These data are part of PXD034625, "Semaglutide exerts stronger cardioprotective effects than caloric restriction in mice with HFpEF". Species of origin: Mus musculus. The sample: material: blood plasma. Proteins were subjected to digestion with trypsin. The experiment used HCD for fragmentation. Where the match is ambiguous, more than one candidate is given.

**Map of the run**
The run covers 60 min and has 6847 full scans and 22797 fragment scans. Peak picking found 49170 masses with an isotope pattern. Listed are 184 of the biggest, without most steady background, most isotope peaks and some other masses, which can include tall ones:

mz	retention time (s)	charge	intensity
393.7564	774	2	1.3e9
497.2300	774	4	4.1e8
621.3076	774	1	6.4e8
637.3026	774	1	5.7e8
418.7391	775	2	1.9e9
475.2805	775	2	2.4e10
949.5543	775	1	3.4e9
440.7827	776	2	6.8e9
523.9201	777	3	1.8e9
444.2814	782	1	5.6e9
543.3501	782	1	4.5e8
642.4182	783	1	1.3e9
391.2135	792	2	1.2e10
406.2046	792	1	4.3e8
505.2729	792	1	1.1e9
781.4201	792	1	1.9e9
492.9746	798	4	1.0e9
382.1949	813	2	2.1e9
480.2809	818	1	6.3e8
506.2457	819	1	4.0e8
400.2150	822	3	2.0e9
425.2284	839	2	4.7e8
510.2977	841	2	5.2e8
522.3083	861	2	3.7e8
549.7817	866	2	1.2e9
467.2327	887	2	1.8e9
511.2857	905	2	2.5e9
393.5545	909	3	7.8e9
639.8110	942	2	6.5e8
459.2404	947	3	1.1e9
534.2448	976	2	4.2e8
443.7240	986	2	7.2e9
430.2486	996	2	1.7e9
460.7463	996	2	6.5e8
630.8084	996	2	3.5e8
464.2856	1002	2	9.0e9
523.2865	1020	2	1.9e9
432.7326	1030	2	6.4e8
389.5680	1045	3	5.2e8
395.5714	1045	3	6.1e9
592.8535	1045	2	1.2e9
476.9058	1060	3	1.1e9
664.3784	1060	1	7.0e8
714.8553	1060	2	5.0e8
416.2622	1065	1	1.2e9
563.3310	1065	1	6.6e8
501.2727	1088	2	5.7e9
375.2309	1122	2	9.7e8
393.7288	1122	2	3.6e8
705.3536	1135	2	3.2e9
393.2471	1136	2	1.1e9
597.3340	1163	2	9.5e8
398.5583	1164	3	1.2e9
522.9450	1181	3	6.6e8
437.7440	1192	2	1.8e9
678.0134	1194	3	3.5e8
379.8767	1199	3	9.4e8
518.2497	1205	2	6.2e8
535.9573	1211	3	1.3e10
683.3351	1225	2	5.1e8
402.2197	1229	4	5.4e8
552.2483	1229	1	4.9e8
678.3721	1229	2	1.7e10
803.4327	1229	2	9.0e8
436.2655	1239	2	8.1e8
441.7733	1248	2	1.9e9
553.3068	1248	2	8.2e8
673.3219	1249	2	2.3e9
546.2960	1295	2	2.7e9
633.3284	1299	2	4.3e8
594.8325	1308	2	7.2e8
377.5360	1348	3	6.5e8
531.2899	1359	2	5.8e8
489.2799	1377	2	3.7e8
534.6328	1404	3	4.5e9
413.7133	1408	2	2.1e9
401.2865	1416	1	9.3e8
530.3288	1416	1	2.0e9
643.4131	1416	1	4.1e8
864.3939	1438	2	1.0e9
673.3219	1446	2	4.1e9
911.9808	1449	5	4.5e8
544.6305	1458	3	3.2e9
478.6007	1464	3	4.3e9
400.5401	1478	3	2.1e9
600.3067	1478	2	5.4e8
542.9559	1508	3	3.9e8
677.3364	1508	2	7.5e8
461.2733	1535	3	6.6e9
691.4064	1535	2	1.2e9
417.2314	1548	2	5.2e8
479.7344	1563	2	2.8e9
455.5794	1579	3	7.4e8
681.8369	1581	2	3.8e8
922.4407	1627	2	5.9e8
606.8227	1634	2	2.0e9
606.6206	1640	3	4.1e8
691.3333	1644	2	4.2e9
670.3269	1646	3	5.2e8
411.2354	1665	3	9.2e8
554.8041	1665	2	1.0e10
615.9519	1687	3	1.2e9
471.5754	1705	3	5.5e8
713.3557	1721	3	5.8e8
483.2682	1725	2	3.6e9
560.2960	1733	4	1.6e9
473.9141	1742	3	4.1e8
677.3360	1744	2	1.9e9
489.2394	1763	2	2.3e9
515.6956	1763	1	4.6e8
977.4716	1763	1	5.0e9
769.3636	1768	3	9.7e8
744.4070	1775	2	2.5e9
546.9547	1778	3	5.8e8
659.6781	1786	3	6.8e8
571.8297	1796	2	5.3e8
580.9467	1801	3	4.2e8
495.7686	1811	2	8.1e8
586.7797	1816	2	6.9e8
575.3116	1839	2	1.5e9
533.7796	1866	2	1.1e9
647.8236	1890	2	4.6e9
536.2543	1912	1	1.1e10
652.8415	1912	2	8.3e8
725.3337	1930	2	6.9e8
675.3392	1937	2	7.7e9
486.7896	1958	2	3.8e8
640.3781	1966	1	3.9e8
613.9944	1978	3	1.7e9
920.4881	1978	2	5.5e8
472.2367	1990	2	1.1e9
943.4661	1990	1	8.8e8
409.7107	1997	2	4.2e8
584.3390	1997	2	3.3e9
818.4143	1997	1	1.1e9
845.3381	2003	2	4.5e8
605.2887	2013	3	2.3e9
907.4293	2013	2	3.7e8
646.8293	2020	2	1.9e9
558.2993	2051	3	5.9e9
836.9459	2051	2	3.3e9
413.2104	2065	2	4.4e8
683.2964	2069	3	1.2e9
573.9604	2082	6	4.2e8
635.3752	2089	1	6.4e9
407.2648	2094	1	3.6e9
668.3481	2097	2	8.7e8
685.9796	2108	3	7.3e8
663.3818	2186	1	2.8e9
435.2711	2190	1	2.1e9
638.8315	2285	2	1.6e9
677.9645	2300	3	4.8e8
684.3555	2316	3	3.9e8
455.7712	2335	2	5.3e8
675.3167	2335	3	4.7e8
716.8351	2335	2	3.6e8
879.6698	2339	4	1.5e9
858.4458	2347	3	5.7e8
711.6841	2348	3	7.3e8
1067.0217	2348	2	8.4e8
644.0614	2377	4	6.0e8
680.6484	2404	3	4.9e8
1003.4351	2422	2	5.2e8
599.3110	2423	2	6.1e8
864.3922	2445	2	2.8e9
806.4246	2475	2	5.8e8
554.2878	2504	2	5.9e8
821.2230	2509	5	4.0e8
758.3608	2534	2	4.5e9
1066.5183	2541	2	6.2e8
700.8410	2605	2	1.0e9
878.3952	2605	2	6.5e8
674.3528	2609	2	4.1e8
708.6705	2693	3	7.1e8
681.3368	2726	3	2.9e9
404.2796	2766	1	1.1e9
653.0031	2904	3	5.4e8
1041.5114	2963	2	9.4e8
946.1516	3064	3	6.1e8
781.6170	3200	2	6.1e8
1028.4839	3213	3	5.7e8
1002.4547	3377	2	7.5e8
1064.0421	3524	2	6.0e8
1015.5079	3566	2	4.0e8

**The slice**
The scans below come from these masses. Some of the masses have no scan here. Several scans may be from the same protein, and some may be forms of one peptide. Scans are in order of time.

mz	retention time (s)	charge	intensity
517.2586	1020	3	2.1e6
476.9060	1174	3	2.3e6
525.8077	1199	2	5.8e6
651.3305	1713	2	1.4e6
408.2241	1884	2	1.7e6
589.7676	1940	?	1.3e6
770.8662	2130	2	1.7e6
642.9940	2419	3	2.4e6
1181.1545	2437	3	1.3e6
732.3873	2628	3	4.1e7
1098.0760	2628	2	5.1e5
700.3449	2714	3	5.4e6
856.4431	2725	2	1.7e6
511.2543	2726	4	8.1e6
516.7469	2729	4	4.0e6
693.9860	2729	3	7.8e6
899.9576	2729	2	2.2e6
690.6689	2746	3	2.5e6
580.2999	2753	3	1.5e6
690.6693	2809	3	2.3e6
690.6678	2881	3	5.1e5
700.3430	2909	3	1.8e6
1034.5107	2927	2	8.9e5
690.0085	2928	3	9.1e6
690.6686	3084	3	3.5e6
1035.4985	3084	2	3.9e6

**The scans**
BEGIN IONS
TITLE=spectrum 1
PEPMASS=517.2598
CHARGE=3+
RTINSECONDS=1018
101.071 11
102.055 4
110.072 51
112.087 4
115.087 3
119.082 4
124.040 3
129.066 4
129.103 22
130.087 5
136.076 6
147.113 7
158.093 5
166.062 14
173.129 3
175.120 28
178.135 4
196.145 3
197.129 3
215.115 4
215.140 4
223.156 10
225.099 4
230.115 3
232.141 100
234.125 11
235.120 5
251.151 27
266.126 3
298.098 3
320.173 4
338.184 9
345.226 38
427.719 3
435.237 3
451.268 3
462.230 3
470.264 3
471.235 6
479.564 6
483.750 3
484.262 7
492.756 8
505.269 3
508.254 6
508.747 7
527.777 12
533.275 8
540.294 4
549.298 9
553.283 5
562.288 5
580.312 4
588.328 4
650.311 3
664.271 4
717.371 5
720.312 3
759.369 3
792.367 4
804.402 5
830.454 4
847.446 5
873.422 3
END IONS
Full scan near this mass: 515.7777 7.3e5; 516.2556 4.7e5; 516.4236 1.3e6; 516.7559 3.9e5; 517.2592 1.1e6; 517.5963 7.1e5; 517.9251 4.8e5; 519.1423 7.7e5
Fragment assignments: 232.141 y2, 110.072 immonium H, 345.226 y3, 175.120 y1, 251.151 b2, 527.777 b9++, 223.156 a2, 338.184 b3, 484.262 b8++, 479.564 y12+++, 158.093 y1-NH3, 102.055 immonium E, 588.328 b5, 215.115 y2-NH3, 112.087 immonium R-NH3, 225.099 internal HS, 320.173 b3-H2O, 830.454 b7, 720.312 y6, 451.268 b4, 650.311 y11++
Interpretation: LHSLHLEHSC(+47.98)LGR (90%)

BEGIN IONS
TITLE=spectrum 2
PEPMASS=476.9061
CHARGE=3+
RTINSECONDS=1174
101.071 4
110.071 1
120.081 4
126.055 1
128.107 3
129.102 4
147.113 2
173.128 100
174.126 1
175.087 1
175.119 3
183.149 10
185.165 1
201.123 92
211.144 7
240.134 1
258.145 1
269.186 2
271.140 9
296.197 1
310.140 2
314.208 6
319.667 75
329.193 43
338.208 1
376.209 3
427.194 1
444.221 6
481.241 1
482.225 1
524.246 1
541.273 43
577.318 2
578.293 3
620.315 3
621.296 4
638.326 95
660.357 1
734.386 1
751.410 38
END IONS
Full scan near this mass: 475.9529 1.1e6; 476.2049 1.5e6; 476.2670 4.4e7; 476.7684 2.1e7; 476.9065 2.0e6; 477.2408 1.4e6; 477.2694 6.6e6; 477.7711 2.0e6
Fragment assignments: none made
Interpretation: none found
Seems to contain ions of: TVLPPDGPR (2+, m/z 476.27): 175.119 y1, 201.123 b2, 314.208 b3, 329.193 y3, 444.221 y4, 541.273 y5, 638.326 y6, 751.410 y7

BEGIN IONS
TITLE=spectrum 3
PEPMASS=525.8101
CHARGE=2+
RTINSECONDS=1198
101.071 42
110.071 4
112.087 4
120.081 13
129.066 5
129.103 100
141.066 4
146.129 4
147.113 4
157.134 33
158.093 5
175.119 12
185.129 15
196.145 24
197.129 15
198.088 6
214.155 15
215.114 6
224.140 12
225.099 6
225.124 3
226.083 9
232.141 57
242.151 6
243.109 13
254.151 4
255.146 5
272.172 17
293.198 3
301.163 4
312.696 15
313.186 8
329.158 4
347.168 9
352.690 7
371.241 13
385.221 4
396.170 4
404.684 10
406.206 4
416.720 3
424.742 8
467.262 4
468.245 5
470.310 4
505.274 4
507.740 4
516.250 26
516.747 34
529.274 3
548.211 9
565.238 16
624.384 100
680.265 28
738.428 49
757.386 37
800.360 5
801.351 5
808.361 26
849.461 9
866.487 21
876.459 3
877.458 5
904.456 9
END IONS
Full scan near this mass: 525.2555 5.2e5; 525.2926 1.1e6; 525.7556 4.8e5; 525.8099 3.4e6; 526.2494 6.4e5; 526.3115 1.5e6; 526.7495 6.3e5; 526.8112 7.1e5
Fragment assignments: 624.384 y6, 738.428 y7, 101.071 immonium Q, 157.134 a2, 866.487 y8, 272.172 y2, 185.129 b2, 312.696 y6++, 371.241 y3, 175.119 y1, 849.461 y8-NH3, 313.186 b3, 255.146 y2-NH3, 158.093 y1-NH3, 470.310 y4, 254.151 internal PGV, 112.087 immonium R-NH3
Interpretation: ALQNPGVVPR (90%)

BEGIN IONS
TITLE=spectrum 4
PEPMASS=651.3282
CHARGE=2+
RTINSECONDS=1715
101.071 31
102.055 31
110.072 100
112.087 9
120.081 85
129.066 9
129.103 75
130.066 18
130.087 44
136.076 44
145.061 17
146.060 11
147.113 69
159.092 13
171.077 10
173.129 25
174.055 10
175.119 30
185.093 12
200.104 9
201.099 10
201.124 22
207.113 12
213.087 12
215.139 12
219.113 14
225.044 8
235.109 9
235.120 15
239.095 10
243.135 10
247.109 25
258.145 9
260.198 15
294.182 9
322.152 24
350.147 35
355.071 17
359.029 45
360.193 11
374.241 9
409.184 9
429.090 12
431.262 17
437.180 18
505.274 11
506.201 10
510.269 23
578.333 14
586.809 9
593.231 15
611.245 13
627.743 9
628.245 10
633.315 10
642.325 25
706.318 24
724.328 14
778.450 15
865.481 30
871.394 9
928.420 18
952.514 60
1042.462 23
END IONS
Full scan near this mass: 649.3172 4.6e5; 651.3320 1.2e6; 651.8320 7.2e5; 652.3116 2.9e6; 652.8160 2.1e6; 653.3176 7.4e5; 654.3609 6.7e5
Fragment assignments: 110.072 immonium H, 120.081 immonium F, 129.103 y1-H2O, 147.113 y1, 952.514 y9, 130.087 y1-NH3, 350.147 b3, 102.055 immonium E, 865.481 y8, 642.325 precursor-H2O++, 173.129 internal SL-CO, 706.318 b7-H2O, 322.152 a3, 1042.462 b10, 201.124 internal SL, 437.180 b4, 928.420 b9, 431.262 y4, 778.450 y7, 593.231 b6-H2O, 260.198 y2, 578.333 y5, 724.328 b7, 611.245 b6, 185.093 a2, 213.087 b2, 506.201 b5-H2O, 409.184 a4, 374.241 y3, 871.394 b8
Interpretation: (+26.02)-EGHSSSLFGNIK (85%); alternatively something else (15%)

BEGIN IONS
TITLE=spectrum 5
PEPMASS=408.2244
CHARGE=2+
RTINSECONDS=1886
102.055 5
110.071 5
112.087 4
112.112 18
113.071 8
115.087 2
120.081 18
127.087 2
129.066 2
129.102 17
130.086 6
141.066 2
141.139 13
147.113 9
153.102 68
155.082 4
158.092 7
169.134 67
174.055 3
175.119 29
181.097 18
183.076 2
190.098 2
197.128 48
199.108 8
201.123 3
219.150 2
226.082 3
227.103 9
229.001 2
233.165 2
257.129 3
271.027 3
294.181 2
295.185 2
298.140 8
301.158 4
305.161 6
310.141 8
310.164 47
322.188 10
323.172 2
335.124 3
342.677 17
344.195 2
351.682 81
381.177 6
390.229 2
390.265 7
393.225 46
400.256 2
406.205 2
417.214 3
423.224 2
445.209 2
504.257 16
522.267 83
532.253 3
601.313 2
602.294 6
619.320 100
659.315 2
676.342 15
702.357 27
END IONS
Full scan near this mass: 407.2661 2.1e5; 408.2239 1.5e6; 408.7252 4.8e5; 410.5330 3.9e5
Fragment assignments: 619.320 y5, 522.267 y4, 169.134 a2, 197.128 b2, 310.164 y5++, 393.225 y3, 175.119 y1, 120.081 immonium F, 112.112 a1, 504.257 y4-H2O, 676.342 y6, 322.188 y2, 227.103 internal PE, 298.140 internal PEA, 199.108 internal PE-CO, 158.092 y1-NH3, 305.161 y2-NH3, 602.294 y5-NH3, 102.055 immonium E, 155.082 internal GP, 301.158 y5-H2O++, 112.087 immonium R-NH3, 445.209 internal PEAF, 127.087 internal GP-CO, 601.313 y5-H2O, 659.315 y6-NH3, 423.224 b4, 294.181 b3
Interpretation: (+26.02)-LGPEAFR (80%); alternatively something else (20%)

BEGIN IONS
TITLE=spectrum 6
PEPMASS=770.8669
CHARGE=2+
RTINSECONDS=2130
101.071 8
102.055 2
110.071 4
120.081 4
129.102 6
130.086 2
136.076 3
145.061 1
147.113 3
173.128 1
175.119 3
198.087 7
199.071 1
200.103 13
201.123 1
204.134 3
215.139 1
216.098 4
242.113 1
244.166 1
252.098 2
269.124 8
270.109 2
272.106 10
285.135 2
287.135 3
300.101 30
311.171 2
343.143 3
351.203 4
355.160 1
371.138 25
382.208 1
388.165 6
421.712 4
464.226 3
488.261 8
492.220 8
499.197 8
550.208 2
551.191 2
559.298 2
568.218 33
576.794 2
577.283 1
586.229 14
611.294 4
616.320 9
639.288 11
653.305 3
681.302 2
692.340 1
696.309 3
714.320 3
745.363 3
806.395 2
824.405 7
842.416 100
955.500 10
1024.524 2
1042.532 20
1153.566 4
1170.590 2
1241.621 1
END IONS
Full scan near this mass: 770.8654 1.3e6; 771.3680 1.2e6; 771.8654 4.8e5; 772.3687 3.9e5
Fragment assignments: 842.416 y8, 568.218 b6-H2O, 300.101 b3, 371.138 b4, 1042.532 y10, 586.229 b6, 200.103 internal AQ, 639.288 internal PEGAHF, 272.106 a3, 955.500 y9, 616.320 y6, 492.220 internal PEGAH, 499.197 b5, 488.261 y4, 101.071 immonium Q, 269.124 internal AQS-H2O, 824.405 y8-H2O, 198.087 internal QS-H2O, 129.102 y1-H2O, 351.203 y3, 216.098 internal QS, 421.712 y8++, 120.081 immonium F, 1153.566 y11-NH3, 110.071 immonium H, 204.134 y2, 287.135 internal AQS, 147.113 y1, 745.363 y7, 343.143 a4, 285.135 internal HF, 130.086 y1-NH3, 1170.590 y11, 102.055 immonium E, 681.302 b7-H2O, 559.298 y5, 576.794 y11-H2O++, 1024.524 y10-H2O, 577.283 y11-NH3++, 173.128 internal SI-CO, 201.123 internal SI, 355.160 internal PEGA, 1241.621 y12
Interpretation: C(+39.99)GVAQSIPEGAHFGK (70%); alternatively something else (30%)

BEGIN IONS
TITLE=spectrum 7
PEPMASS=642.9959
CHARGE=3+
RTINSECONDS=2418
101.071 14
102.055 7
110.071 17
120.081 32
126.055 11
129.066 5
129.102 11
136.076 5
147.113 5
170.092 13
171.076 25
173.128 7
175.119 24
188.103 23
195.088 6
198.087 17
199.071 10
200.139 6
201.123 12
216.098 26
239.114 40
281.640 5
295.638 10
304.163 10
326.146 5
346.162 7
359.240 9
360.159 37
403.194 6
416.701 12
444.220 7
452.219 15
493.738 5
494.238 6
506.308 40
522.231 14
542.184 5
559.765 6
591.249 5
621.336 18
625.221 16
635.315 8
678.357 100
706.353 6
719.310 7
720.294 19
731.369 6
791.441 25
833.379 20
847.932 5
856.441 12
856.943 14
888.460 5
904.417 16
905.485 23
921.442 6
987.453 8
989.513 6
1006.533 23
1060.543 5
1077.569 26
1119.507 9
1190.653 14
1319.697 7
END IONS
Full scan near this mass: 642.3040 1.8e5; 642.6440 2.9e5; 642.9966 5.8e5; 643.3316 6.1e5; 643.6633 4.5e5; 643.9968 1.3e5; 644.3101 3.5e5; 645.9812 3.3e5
Fragment assignments: 678.357 y6, 506.308 y4, 360.159 b7-H2O++, 120.081 immonium F, 1077.569 y10, 216.098 b2, 791.441 y7, 175.119 y1, 905.485 y8, 188.103 a2, 1006.533 y9, 833.379 b8-NH3, 720.294 b7-NH3, 621.336 y5, 110.071 immonium H, 198.087 b2-H2O, 904.417 b9-NH3, 452.219 b9-H2O++, 1190.653 y11, 522.231 internal PASHE, 101.071 a1, 856.943 y16++ iso1, 856.441 y16++, 416.701 b8-H2O++, 295.638 b6-H2O++, 199.071 b2-NH3, 1119.507 b11-NH3, 359.240 y3, 635.315 internal PASHEI, 102.055 immonium E, 1319.697 y12, 719.310 b7-H2O, 921.442 b9, 559.765 b11-H2O++, 989.513 y9-NH3, 1060.543 y10-NH3, 847.932 y16-NH3++, 888.460 y8-NH3, 591.249 b6-NH3
Interpretation: QSPASHEIATNLGDFALR (50%); alternatively QSPASHEIATNLGDFAIR (50%)
The I/L forms fit the peaks equally well.

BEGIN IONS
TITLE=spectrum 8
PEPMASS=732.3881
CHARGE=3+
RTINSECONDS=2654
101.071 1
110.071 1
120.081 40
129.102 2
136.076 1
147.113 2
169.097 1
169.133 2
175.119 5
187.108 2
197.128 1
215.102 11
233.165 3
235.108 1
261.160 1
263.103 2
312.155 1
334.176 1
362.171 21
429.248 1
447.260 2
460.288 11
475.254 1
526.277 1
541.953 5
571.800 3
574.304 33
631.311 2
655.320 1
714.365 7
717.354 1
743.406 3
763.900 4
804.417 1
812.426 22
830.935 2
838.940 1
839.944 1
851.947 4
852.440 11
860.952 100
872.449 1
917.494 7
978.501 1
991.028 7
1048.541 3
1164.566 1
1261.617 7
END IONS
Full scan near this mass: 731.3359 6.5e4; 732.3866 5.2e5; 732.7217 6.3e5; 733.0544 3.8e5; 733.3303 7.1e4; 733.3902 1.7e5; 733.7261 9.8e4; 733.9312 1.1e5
Fragment assignments: 860.952 y16++, 120.081 immonium F, 812.426 y15++, 362.171 b3, 852.440 y16-NH3++, 215.102 b2, 460.288 y4, 714.365 y13++, 991.028 y18++, 917.494 y17++, 175.119 y1, 763.900 y14++, 851.947 y16-H2O++, 1048.541 y19++, 571.800 y10++, 233.165 internal FL-CO, 743.406 y7, 187.108 a2, 263.103 internal DF, 169.133 internal PV-CO, 447.260 a4, 169.097 internal PA, 261.160 internal FL, 475.254 b4, 235.108 internal DF-CO, 872.449 y8, 334.176 a3, 197.128 internal PV
Interpretation: VDFLPPVGVENREPADATIR (99%)

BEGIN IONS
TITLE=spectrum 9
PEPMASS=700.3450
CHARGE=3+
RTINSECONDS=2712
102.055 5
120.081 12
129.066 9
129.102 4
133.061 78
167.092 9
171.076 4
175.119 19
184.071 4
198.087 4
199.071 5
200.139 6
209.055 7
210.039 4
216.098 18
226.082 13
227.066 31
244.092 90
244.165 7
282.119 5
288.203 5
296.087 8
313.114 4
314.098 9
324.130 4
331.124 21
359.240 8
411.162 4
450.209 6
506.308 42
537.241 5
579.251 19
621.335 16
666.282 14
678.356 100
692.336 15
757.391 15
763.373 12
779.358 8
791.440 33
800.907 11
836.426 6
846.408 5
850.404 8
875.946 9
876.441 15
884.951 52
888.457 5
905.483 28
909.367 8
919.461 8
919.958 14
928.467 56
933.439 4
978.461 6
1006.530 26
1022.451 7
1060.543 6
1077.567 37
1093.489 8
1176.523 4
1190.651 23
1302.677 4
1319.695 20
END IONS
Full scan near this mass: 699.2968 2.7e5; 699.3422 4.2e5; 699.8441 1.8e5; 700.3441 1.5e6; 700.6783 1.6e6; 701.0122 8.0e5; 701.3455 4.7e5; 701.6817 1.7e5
Fragment assignments: 678.356 y6, 244.092 b2, 928.467 y17++, 884.951 y16++, 506.308 y4, 1077.567 y10, 791.440 y7, 227.066 b2-NH3, 905.483 y8, 1006.530 y9, 1190.651 y11, 331.124 b3, 1319.695 y12, 579.251 internal PASH(+57.02)E, 175.119 y1, 216.098 a2, 621.335 y5, 876.441 y16-NH3++, 692.336 internal PASH(+57.02)EI, 757.391 y13++, 919.958 y17-NH3++, 226.082 b2-H2O, 120.081 immonium F, 800.907 y14++, 875.946 y16-H2O++, 314.098 b3-NH3, 1093.489 b10, 919.461 y17-H2O++, 359.240 y3, 909.367 b8, 1022.451 b9, 836.426 y15++, 1060.543 y10-NH3, 450.209 internal PASH(+57.02), 282.119 internal SH(+57.02), 888.457 y8-NH3, 102.055 immonium E, 288.203 y2, 313.114 b3-H2O, 1176.523 b11-H2O, 411.162 internal SH(+57.02)E, 324.130 internal H(+57.02)E, 1302.677 y12-NH3
Interpretation: DQSPASH(+57.02)EIATNLGDFALR (45%); alternatively DQSPASH(+57.02)EIATNLGDFAIR (45%)
The I/L forms fit the peaks equally well.

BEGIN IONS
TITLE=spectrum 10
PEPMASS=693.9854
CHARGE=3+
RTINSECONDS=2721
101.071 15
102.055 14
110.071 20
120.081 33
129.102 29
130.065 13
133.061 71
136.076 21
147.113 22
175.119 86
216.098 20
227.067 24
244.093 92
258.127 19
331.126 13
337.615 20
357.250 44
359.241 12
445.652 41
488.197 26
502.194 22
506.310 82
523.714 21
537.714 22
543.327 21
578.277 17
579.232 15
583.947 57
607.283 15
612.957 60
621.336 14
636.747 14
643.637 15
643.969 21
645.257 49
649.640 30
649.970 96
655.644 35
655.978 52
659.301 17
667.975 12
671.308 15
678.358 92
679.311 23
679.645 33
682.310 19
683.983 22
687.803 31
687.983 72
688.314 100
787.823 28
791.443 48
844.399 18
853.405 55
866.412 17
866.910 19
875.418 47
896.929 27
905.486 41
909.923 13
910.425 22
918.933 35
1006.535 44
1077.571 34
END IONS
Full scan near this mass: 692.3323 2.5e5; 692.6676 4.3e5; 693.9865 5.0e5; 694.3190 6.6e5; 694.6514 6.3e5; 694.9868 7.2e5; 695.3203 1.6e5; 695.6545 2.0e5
Fragment assignments: 688.314 precursor-NH3+++, 678.358 y6, 244.093 b2, 175.119 y1, 506.310 y4, 687.983 precursor-H2O+++, 612.957 y17+++, 583.947 y16+++, 655.978 y18+++ iso1, 645.257 b12++, 791.443 y7, 875.418 y16++, 1006.535 y9, 905.486 y8, 445.652 b8++, 655.644 y18+++, 918.933 y17++, 1077.571 y10, 120.081 immonium F, 787.823 b15++, 227.067 b2-NH3, 910.425 y17-NH3++, 537.714 b10++, 502.194 b9++, 216.098 a2, 110.071 immonium H, 866.910 y16-NH3++, 866.412 y16-H2O++, 579.232 b11-H2O++, 101.071 immonium Q, 621.336 y5, 636.747 b12-NH3++, 331.126 b3, 909.923 y17-H2O++, 359.241 y3
Interpretation: DQSPASHEIATNLGDFALR, carrying a calcium ion in place of two protons (+37.947 Da) at an undetermined site (45%); alternatively DQSPASHEIATNLGDFAIR + a calcium ion in place of two protons (+37.947 Da) (site open) (45%)
The I/L forms fit the peaks equally well.

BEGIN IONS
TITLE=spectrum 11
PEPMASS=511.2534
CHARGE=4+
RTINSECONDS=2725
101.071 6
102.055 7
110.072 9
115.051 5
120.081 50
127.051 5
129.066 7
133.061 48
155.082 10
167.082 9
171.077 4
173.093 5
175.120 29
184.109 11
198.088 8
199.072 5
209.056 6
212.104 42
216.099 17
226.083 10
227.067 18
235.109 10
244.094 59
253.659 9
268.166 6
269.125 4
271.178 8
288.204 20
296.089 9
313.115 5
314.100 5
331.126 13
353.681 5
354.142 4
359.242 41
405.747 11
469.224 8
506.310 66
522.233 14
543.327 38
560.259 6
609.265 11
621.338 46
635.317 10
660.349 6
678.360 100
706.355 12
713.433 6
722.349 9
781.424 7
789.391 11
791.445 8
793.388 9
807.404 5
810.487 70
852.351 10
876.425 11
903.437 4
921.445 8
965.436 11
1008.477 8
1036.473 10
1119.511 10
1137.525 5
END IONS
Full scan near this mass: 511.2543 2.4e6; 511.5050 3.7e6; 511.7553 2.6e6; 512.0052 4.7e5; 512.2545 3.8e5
Fragment assignments: 678.360 y6, 506.310 y4, 244.094 b2, 120.081 immonium F, 621.338 y5, 359.242 y3, 175.120 y1, 288.204 y2, 227.067 b2-NH3, 216.099 a2, 522.233 internal PASHE, 331.126 b3, 965.436 b9, 226.083 b2-H2O, 1119.511 b11-H2O, 852.351 b8, 155.082 internal AT-H2O, 635.317 internal PASHEI, 1036.473 b10, 253.659 y4++, 110.072 immonium H, 791.445 y7, 271.178 y2-NH3, 1008.477 a10, 102.055 immonium E, 101.071 immonium Q, 560.259 b11-H2O++, 660.349 y12++, 314.100 b3-NH3, 173.093 internal AT, 313.115 b3-H2O, 1137.525 b11, 354.142 internal SHE
Interpretation: DQSPASHEIATNLGDFALR (50%); alternatively DQSPASHEIATNLGDFAIR (50%)
The I/L forms fit the peaks equally well.

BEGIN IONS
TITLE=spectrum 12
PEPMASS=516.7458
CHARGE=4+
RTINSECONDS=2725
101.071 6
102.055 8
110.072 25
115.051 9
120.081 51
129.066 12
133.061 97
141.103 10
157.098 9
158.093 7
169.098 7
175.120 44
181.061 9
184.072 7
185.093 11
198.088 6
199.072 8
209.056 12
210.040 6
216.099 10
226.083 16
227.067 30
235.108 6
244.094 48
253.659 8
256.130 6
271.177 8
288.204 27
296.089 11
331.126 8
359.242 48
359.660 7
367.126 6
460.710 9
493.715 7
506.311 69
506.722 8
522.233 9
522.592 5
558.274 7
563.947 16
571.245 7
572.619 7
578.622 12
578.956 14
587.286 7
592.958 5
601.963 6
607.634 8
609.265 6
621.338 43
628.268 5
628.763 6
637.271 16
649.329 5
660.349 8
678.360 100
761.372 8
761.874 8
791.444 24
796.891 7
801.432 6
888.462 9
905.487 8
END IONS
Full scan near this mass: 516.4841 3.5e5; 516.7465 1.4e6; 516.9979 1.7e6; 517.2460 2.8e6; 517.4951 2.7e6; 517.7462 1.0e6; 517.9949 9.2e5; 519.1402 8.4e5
Fragment assignments: 678.360 y6, 506.311 y4, 120.081 immonium F, 359.242 y3, 244.094 b2, 175.120 y1, 621.338 y5, 227.067 b2-NH3, 288.204 y2, 110.072 immonium H, 791.444 y7, 226.083 b2-H2O, 637.271 b12++, 578.956 y16+++ iso1, 578.622 y16+++, 185.093 internal SP, 216.099 a2, 141.103 internal PA-CO, 888.462 y8-NH3, 157.098 internal SP-CO, 660.349 y6-H2O, 271.177 y2-NH3, 607.634 y17+++, 905.487 y8, 253.659 y4++, 331.126 b3, 158.093 y1-NH3, 169.098 internal PA, 571.245 b11-H2O++, 628.763 b12-NH3++, 101.071 immonium Q, 256.130 internal SPA, 628.268 b12-H2O++, 522.592 y14+++
Interpretation: DQSPASHEIATNLGDFALR with a sodium ion in place of a proton (+21.982 Da) (unlocalised) (45%); alternatively DQSPASHEIATNLGDFAIR, carrying a sodium ion in place of a proton (+21.982 Da) at an undetermined site (45%)
The I/L forms fit the peaks equally well.

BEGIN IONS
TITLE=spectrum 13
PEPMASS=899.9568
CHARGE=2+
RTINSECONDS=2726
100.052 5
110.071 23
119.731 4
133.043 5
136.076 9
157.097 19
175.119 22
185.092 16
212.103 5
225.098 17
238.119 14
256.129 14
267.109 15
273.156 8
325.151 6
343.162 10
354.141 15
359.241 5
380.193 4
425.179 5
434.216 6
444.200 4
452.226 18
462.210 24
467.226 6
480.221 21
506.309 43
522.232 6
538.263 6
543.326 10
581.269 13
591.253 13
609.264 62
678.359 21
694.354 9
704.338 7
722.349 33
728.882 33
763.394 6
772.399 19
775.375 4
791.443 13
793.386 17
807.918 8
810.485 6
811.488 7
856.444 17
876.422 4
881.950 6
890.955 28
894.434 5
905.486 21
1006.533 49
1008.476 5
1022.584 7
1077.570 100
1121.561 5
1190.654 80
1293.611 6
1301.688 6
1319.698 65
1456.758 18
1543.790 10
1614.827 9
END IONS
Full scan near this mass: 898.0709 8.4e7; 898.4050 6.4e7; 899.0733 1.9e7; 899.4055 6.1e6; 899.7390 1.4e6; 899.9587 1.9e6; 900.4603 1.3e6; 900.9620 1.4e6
Fragment assignments: 1077.570 y10, 1190.654 y11, 1319.698 y12, 609.264 b6, 1006.533 y9, 506.309 y4, 728.882 y13++, 722.349 b7, 890.955 precursor-H2O++, 462.210 b5-H2O, 110.071 immonium H, 175.119 y1, 905.486 y8, 480.221 b5, 678.359 y6, 772.399 y14++, 157.097 a2, 1456.758 y13, 452.226 a5, 225.098 internal SH, 793.386 b8, 856.444 y16++, 185.092 b2, 354.141 internal SHE, 267.109 internal HE, 238.119 b3-H2O, 256.129 b3, 791.443 y7, 581.269 a6, 591.253 b6-H2O, 1543.790 y14, 343.162 b4, 694.354 a7, 1614.827 y15, 807.918 y15++, 704.338 b7-H2O, 522.232 internal PASHE, 325.151 b4-H2O, 1293.611 b13, 1301.688 y12-H2O, 467.226 internal SHEI, 763.394 y14-H2O++, 1121.561 b11, 425.179 internal ASHE, 894.434 b9, 359.241 y3, 1008.476 b10, 380.193 internal HEI, 876.422 b9-H2O, 775.375 b8-H2O
Interpretation: SPASHEIATNLGDFALR (50%); alternatively SPASHEIATNLGDFAIR (50%)
The I/L forms fit the peaks equally well.

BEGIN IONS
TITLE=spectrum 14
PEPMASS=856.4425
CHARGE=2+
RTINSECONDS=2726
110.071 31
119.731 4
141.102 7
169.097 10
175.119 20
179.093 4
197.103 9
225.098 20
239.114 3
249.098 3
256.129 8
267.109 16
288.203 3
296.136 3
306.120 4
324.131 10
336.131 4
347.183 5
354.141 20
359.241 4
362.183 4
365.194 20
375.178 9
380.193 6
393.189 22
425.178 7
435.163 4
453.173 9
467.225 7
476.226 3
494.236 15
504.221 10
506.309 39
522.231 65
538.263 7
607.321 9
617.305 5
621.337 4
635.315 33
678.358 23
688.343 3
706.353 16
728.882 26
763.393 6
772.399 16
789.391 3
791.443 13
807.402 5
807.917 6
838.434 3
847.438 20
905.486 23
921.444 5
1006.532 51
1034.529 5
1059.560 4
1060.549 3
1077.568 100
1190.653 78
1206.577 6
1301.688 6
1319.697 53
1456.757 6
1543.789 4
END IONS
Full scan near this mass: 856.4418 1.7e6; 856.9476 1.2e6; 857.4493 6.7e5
Fragment assignments: 1077.568 y10, 1190.653 y11, 522.231 b5, 1319.697 y12, 1006.532 y9, 506.309 y4, 635.315 b6, 110.071 immonium H, 728.882 y13++, 678.358 y6, 905.486 y8, 393.189 b4, 225.098 internal SH, 354.141 internal SHE, 175.119 y1, 365.194 a4, 847.438 precursor-H2O++, 267.109 internal HE, 706.353 b7, 772.399 y14++, 494.236 a5, 791.443 y7, 504.221 b5-H2O, 169.097 b2, 197.103 internal SH-CO, 607.321 a6, 375.178 b4-H2O, 256.129 b3, 141.102 a2, 425.178 internal ASHE, 467.225 internal SHEI, 807.917 y15++, 763.393 y14-H2O++, 1301.688 y12-H2O, 1456.757 y13, 380.193 internal HEI, 1206.577 b12, 1034.529 b10, 921.444 b9, 617.305 b6-H2O, 807.402 b8, 359.241 y3, 1059.560 y10-H2O, 1543.789 y14, 621.337 y5, 362.183 internal HEI-H2O, 336.131 internal SHE-H2O, 688.343 b7-H2O, 296.136 internal ASH, 288.203 y2, 789.391 b8-H2O, 239.114 internal HE-CO, 1060.549 y10-NH3, 249.098 internal HE-H2O
Interpretation: PASHEIATNLGDFALR (50%); alternatively PASHEIATNLGDFAIR (50%)
The I/L forms fit the peaks equally well.

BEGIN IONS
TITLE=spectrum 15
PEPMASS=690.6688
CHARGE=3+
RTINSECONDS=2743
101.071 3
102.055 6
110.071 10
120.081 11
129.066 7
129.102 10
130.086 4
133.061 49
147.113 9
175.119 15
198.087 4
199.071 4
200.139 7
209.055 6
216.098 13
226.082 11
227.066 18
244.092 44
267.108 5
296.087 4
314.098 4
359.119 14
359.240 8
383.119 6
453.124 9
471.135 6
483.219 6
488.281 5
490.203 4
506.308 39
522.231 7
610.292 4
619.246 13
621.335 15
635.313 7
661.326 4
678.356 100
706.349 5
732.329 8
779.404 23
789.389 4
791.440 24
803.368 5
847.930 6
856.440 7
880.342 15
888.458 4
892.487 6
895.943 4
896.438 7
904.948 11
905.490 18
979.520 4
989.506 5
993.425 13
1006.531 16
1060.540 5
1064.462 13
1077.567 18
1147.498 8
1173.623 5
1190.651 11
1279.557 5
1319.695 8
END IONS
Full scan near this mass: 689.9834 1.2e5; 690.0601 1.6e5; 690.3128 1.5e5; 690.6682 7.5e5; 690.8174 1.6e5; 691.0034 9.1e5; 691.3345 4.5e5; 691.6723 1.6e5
Fragment assignments: 678.356 y6, 244.092 b2, 506.308 y4, 791.440 y7, 905.490 y8, 227.066 b2-NH3, 1077.567 y10, 1006.531 y9, 175.119 y1, 880.342 b8, 621.335 y5, 359.119 b3, 993.425 b9, 1064.462 b10, 216.098 a2, 904.948 y17-H2O++, 120.081 immonium F, 1190.651 y11, 226.082 b2-H2O, 110.071 immonium H, 359.240 y3, 1147.498 b11-H2O, 1319.695 y12, 522.231 internal PASHE, 856.440 y16++, 635.313 internal PASHEI, 102.055 immonium E, 847.930 y16-NH3++, 1060.540 y10-NH3, 1279.557 b12, 989.506 y9-NH3, 1173.623 y11-NH3, 267.108 internal HE, 888.458 y8-NH3, 661.326 y6-NH3, 101.071 immonium Q
Interpretation: DQS(+27.99)PASHEIATNLGDFALR (45%); alternatively DQS(+27.99)PASHEIATNLGDFAIR (45%)
The I/L forms fit the peaks equally well.

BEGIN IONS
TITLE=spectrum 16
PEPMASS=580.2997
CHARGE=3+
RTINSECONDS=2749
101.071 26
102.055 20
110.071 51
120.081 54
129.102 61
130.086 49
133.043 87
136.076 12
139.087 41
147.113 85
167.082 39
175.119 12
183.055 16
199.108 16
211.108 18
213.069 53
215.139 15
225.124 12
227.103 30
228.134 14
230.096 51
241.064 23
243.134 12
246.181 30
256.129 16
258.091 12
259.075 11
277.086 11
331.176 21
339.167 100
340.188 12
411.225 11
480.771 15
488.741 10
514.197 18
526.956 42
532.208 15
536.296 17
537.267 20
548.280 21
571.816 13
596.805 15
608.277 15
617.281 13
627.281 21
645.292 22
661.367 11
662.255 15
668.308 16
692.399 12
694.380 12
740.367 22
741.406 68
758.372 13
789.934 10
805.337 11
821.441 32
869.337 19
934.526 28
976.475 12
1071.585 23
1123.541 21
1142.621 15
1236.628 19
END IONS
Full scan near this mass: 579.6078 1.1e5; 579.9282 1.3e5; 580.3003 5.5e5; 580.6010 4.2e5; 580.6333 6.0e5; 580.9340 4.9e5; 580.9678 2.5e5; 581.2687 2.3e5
Fragment assignments: 133.043 a1, 147.113 y1, 741.406 y13++, 129.102 y1-H2O, 120.081 immonium F, 110.071 immonium H, 230.096 a2, 130.086 y1-NH3, 526.956 y14+++, 821.441 y7, 246.181 y2, 227.103 internal PE, 934.526 y8, 1071.585 y9, 548.280 internal PEIAH, 102.055 immonium E, 536.296 y9++, 668.308 b6, 199.108 internal PE-CO, 215.139 internal EI-CO, 608.277 b11-H2O++, 1142.621 y10, 617.281 b11++, 571.816 y10++, 243.134 internal EI, 258.091 b2, 340.188 internal PEI, 225.124 internal EI-H2O, 692.399 y6, 411.225 y7++, 661.367 internal PEIAHL, 789.934 y14++
Interpretation: C(+57.02)PPEIAHLEEGFLVK (99%)

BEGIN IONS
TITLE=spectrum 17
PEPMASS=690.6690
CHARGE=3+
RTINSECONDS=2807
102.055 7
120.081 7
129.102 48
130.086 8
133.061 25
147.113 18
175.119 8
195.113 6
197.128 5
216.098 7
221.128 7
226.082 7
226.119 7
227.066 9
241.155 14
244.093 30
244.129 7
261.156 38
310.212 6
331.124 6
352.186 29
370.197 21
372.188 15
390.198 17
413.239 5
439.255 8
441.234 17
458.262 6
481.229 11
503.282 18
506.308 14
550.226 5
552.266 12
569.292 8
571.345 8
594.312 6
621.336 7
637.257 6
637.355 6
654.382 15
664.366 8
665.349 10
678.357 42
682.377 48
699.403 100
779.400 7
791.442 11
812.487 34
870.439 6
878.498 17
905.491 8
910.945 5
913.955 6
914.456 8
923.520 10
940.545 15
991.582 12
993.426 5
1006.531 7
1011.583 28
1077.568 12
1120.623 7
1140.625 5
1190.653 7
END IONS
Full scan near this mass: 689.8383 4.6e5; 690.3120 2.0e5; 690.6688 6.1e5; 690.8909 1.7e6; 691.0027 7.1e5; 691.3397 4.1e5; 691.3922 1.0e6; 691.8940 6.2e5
Fragment assignments: 678.357 y6, 244.093 b2, 506.308 y4, 1077.568 y10, 791.442 y7, 227.066 b2-NH3, 914.456 y17++ iso1, 175.119 y1, 905.491 y8, 1006.531 y9, 1190.653 y11, 102.055 immonium E, 216.098 a2, 621.336 y5, 226.082 b2-H2O, 120.081 immonium F, 331.124 b3, 870.439 y16++, 913.955 y17++, 550.226 internal PAS(+27.99)HE, 993.426 b9
Interpretation: DQSPAS(+27.99)HEIATNLGDFALR (40%); alternatively DQSPAS(+27.99)HEIATNLGDFAIR (40%); alternatively something else (20%)
The I/L forms fit the peaks equally well.

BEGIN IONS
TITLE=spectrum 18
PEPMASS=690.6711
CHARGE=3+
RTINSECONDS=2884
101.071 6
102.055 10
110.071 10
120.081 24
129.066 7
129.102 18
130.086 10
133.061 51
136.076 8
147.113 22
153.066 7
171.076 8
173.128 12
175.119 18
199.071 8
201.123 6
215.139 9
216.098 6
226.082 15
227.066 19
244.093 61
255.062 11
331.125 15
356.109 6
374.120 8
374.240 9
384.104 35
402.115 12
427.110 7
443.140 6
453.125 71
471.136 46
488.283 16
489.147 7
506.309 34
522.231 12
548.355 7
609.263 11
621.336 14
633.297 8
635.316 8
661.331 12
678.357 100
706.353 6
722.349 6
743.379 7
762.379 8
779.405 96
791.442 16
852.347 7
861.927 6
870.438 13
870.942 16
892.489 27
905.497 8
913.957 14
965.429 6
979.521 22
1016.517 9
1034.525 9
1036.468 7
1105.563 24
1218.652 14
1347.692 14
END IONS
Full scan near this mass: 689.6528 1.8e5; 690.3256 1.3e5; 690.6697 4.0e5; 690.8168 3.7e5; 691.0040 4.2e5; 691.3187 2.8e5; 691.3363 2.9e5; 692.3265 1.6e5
Fragment assignments: 678.357 y6, 244.093 b2, 506.309 y4, 120.081 immonium F, 1105.563 y10, 227.066 b2-NH3, 175.119 y1, 791.442 y7, 870.942 y16++ iso1, 226.082 b2-H2O, 331.125 b3, 913.957 y17++, 1218.652 y11, 621.336 y5, 1347.692 y12, 870.438 y16++, 522.231 internal PASHE, 661.331 y6-NH3, 102.055 immonium E, 110.071 immonium H, 1034.525 y9, 1016.517 y9-H2O, 635.316 internal PASHEI, 1036.468 b10, 852.347 b8, 861.927 y16-NH3++, 965.429 b9, 101.071 immonium Q, 216.098 a2
Interpretation: DQSPASHEIAT(+27.99)NLGDFALR (45%); alternatively DQSPASHEIAT(+27.99)NLGDFAIR (45%)
The I/L forms fit the peaks equally well.

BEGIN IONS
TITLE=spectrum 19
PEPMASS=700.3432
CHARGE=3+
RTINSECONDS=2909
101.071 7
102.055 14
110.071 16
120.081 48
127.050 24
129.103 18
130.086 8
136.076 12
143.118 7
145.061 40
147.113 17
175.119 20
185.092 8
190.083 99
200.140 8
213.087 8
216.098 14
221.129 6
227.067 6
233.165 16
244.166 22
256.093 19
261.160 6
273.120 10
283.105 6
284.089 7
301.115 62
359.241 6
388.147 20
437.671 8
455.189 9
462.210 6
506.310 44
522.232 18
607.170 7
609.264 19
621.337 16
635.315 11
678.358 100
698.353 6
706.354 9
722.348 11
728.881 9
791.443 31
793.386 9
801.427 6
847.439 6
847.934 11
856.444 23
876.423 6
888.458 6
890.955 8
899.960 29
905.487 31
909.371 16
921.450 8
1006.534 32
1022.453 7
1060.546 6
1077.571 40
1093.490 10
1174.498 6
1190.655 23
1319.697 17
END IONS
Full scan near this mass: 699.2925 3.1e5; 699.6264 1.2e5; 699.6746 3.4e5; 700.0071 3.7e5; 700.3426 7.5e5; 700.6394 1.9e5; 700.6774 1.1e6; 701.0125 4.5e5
Fragment assignments: 678.358 y6, 301.115 b2, 120.081 immonium F, 506.310 y4, 145.061 a1, 1077.571 y10, 1006.534 y9, 905.487 y8, 791.443 y7, 899.960 y17++, 1190.655 y11, 856.444 y16++, 175.119 y1, 388.147 b3, 522.232 internal PASHE, 1319.697 y12, 621.337 y5, 909.371 b8, 110.071 immonium H, 102.055 immonium E, 216.098 internal QS, 847.934 y16-NH3++, 635.315 internal PASHEI, 273.120 a2, 1093.490 b10, 728.881 y13++, 455.189 b8++, 185.092 internal SP, 890.955 y17-H2O++, 101.071 immonium Q, 1022.453 b9, 284.089 b2-NH3, 359.241 y3, 847.439 y16-H2O++, 888.458 y8-NH3, 1060.546 y10-NH3, 283.105 b2-H2O
Interpretation: (+57.02)-DQSPASHEIATNLGDFALR (35%); alternatively (+57.02)-DQSPASHEIATNLGDFAIR (35%); alternatively something else (30%)
The I/L forms fit the peaks equally well.

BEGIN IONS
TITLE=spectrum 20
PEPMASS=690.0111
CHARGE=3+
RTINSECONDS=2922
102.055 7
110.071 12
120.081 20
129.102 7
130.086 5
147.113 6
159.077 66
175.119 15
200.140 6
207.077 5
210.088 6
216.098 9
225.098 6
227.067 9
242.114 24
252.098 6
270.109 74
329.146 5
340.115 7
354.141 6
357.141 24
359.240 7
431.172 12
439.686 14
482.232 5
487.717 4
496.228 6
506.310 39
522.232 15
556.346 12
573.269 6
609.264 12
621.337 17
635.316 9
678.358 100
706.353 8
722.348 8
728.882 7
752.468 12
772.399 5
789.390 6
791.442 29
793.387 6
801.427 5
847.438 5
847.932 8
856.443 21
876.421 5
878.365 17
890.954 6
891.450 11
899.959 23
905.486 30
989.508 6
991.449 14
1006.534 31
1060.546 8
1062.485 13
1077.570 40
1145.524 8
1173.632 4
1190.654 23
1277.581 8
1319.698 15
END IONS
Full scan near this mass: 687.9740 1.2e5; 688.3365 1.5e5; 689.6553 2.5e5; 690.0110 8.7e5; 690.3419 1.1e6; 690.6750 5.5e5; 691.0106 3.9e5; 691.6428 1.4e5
Fragment assignments: 678.358 y6, 270.109 b2, 159.077 internal AS, 1077.570 y10, 506.310 y4, 1006.534 y9, 905.486 y8, 791.442 y7, 242.114 a2, 357.141 b3, 1190.654 y11, 899.959 y17++, 856.443 y16++, 120.081 immonium F, 621.337 y5, 878.365 b8, 522.232 internal PASHE, 175.119 y1, 1319.698 y12, 991.449 b9, 439.686 b8++, 1062.485 b10, 431.172 b8-NH3++, 110.071 immonium H, 891.450 y17-NH3++, 216.098 internal QS, 635.316 internal PASHEI, 847.932 y16-NH3++, 1060.546 y10-NH3, 1145.524 b11-H2O, 1277.581 b12, 102.055 immonium E, 359.240 y3, 340.115 b3-NH3, 728.882 y13++, 252.098 b2-H2O, 354.141 internal SHE, 989.508 y9-NH3, 890.954 y17-H2O++, 496.228 b9++, 225.098 internal SH, 573.269 b11-H2O++, 772.399 y14++, 847.438 y16-H2O++, 329.146 a3, 1173.632 y11-NH3, 487.717 b9-NH3++
Interpretation: (+26.02)-DQSPASHEIATNLGDFALR (40%); alternatively (+26.02)-DQSPASHEIATNLGDFAIR (40%); alternatively something else (20%)
The I/L forms fit the peaks equally well.

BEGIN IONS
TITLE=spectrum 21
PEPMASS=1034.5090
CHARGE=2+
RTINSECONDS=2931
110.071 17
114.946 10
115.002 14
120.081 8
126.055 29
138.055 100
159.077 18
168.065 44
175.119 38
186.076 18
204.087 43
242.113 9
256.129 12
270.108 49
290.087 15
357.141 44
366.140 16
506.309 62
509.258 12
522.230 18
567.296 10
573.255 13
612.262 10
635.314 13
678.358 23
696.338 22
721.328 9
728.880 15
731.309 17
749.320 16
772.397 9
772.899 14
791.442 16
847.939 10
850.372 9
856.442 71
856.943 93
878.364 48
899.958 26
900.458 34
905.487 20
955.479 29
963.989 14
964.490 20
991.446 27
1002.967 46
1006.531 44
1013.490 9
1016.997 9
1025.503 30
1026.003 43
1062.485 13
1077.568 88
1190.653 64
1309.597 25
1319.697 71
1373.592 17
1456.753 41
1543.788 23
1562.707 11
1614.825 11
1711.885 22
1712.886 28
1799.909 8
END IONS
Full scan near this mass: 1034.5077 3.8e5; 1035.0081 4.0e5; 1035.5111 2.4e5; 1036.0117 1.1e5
Fragment assignments: 856.943 y16++ iso1, 1077.568 y10, 1319.697 y12, 856.442 y16++, 1190.653 y11, 506.309 y4, 270.108 b2, 878.364 b8, 1006.531 y9, 357.141 b3, 1026.003 precursor-NH3++, 1456.753 y13, 175.119 y1, 900.458 y17++ iso1, 1025.503 precursor-H2O++, 955.479 y18-NH3++, 1712.886 y16 iso1, 991.446 b9, 899.958 y17++, 1543.788 y14, 678.358 y6, 1711.885 y16, 964.490 y18++ iso1, 905.487 y8, 159.077 internal AS, 522.230 internal PASHE, 110.071 immonium H, 731.309 b7-H2O, 791.442 y7, 749.320 b7, 728.880 y13++, 772.899 y14++ iso1, 963.989 y18++, 1062.485 b10, 635.314 internal PASHEI, 256.129 internal SPA, 1614.825 y15, 1562.707 b15, 612.262 b6, 772.397 y14++, 242.113 a2, 721.328 a7, 850.372 a8, 120.081 immonium F
Interpretation: (+26.02)-DQSPASHEIATNLGDFALR (40%); alternatively (+26.02)-DQSPASHEIATNLGDFAIR (40%); alternatively something else (20%)
The I/L forms fit the peaks equally well.

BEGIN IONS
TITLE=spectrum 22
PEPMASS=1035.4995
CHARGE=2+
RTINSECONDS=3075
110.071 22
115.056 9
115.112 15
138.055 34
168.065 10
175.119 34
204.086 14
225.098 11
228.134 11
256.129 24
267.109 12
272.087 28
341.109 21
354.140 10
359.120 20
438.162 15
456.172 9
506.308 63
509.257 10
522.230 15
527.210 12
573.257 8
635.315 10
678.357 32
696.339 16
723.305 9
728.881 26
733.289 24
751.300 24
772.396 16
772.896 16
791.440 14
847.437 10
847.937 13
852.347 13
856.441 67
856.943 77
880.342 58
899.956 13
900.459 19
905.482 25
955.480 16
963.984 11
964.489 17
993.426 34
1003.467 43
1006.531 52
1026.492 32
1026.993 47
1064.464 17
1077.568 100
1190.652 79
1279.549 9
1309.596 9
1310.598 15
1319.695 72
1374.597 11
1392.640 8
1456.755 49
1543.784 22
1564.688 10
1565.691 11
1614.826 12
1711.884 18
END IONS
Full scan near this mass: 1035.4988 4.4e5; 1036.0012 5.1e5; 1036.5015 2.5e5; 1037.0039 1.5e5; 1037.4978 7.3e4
Fragment assignments: 1077.568 y10, 1190.652 y11, 856.943 y16++ iso1, 1319.695 y12, 856.441 y16++, 506.308 y4, 880.342 b8, 1006.531 y9, 1456.755 y13, 1026.993 precursor-NH3++, 993.426 b9, 175.119 y1, 1026.492 precursor-H2O++, 678.357 y6, 272.087 b2, 728.881 y13++, 905.482 y8, 733.289 b7-H2O, 751.300 b7, 256.129 internal SPA, 1543.784 y14, 110.071 immonium H, 341.109 b3-H2O, 359.120 b3, 900.459 y17++ iso1, 1711.884 y16, 964.489 y18++ iso1, 1064.464 b10, 955.480 y18-NH3++, 772.896 y14++ iso1, 772.396 y14++, 522.230 internal PASHE, 438.162 b4-H2O, 791.440 y7, 847.937 y16-H2O++ iso1, 899.956 y17++, 852.347 a8, 527.210 b5, 1614.826 y15, 267.109 internal HE, 1565.691 b15 iso1, 963.984 y18++, 228.134 internal NL, 225.098 internal SH, 635.315 internal PASHEI, 354.140 internal SHE, 847.437 y16-H2O++, 1564.688 b15, 1279.549 b12, 456.172 b4, 723.305 a7, 1392.640 b13
Interpretation: (+27.99)-DQSPASHEIATNLGDFALR (40%); alternatively (+27.99)-DQSPASHEIATNLGDFAIR (40%); alternatively something else (20%)
The I/L forms fit the peaks equally well.

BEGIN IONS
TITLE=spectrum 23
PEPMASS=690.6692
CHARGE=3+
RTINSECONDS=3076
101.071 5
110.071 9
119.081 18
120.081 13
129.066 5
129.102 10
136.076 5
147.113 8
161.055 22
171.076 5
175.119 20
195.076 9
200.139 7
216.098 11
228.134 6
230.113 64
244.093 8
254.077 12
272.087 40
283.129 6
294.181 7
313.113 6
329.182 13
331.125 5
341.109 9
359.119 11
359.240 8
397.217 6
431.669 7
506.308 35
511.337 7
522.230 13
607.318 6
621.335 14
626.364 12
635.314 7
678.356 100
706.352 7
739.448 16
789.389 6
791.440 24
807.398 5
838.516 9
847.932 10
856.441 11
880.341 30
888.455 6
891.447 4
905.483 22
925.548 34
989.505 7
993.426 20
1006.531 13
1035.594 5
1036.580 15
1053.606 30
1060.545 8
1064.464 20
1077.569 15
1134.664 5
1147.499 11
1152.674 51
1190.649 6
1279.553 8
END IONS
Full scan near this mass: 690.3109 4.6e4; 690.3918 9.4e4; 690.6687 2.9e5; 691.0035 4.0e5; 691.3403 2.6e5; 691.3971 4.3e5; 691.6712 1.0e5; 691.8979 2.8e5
Fragment assignments: 678.356 y6, 272.087 b2, 506.308 y4, 880.341 b8, 791.440 y7, 905.483 y8, 993.426 b9, 1064.464 b10, 175.119 y1, 1077.569 y10, 621.335 y5, 120.081 immonium F, 522.230 internal PASHE, 1006.531 y9, 329.182 internal TNL, 254.077 b2-H2O, 856.441 y16++, 216.098 internal QS, 359.119 b3, 1147.499 b11-H2O, 847.932 y16-NH3++, 341.109 b3-H2O, 110.071 immonium H, 244.093 a2, 1060.545 y10-NH3, 359.240 y3, 1279.553 b12, 635.314 internal PASHEI, 200.139 internal NL-CO, 431.669 b8-H2O++, 989.505 y9-NH3, 228.134 internal NL, 1190.649 y11, 888.455 y8-NH3, 101.071 immonium Q, 331.125 a3, 891.447 y17-NH3++
Interpretation: (+27.99)-DQSPASHEIATNLGDFALR (40%); alternatively (+27.99)-DQSPASHEIATNLGDFAIR (40%); alternatively something else (20%)
The I/L forms fit the peaks equally well.

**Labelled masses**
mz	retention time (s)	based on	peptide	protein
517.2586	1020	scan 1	LHSLHLEHSC(+47.98)LGR	Igfals
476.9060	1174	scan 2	unknown	-
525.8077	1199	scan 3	ALQNPGVVPR	Igfals
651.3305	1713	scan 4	(+26.02)-EGHSSSLFGNIK	Man1a1
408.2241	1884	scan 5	(+26.02)-LGPEAFR (uncertain)	Man1a1, if the peptide is right
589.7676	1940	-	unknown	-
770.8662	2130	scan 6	C(+39.99)GVAQSIPEGAHFGK (uncertain)	Cd163, if the peptide is right
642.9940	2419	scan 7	QSPASHEIATNLGDFALR (I or L uncertain)	Serpina1d
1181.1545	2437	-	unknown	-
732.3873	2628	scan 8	VDFLPPVGVENREPADATIR	Man1a1
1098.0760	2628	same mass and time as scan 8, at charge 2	VDFLPPVGVENREPADATIR	Man1a1
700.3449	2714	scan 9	DQSPASH(+57.02)EIATNLGDFALR (I or L uncertain)	Serpina1d
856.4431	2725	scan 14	PASHEIATNLGDFALR (I or L uncertain)	Serpina1d
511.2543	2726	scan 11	DQSPASHEIATNLGDFALR (I or L uncertain)	Serpina1d
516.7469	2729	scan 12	DQSPASHEIATNLGDFALR and a sodium ion in place of a proton (+21.982 Da), position not fixed by the fragments (I or L uncertain)	Serpina1d
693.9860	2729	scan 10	DQSPASHEIATNLGDFALR with a calcium ion in place of two protons (+37.947 Da) (unlocalised) (I or L uncertain)	Serpina1d
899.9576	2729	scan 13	SPASHEIATNLGDFALR (I or L uncertain)	Serpina1d
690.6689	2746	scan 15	DQS(+27.99)PASHEIATNLGDFALR (I or L uncertain)	Serpina1d
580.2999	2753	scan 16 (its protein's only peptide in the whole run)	C(+57.02)PPEIAHLEEGFLVK	Pkhd1l1 (rests on one peptide)
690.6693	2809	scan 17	DQSPAS(+27.99)HEIATNLGDFALR (I or L uncertain)	Serpina1d
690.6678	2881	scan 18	DQSPASHEIAT(+27.99)NLGDFALR (I or L uncertain)	Serpina1d
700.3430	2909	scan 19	(+57.02)-DQSPASHEIATNLGDFALR (only a guess)	Serpina1d, if the peptide is right
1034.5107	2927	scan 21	(+26.02)-DQSPASHEIATNLGDFALR (only a guess)	Serpina1d, if the peptide is right
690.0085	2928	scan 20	(+26.02)-DQSPASHEIATNLGDFALR (only a guess)	Serpina1d, if the peptide is right
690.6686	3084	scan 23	(+27.99)-DQSPASHEIATNLGDFALR (only a guess)	Serpina1d, if the peptide is right
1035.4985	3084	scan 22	(+27.99)-DQSPASHEIATNLGDFALR (I or L uncertain)	Serpina1d

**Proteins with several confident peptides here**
- Scans 1 and 3: 2 peptides of Insulin-like growth factor-binding protein complex acid labile subunit (Igfals, P70389). These scans cover residues 388-400 and 550-559 of its 603 residues.
- Scans 4 and 8: 2 peptides of Mannosyl-oligosaccharide 1,2-alpha-mannosidase IA (Man1a1, P45700). These scans cover residues 176-195 and 228-239 of its 655 residues. Scan 5 may belong here too.
- Scans 7, 9, 10, 11, 12, 13, 14, 15, 17, 18 and 22: 4 peptides of Alpha-1-antitrypsin 1-4 (Serpina1d, Q00897). These scans cover residues 36-54 of its 413 residues. Scans 19, 20, 21 and 23 may belong here too.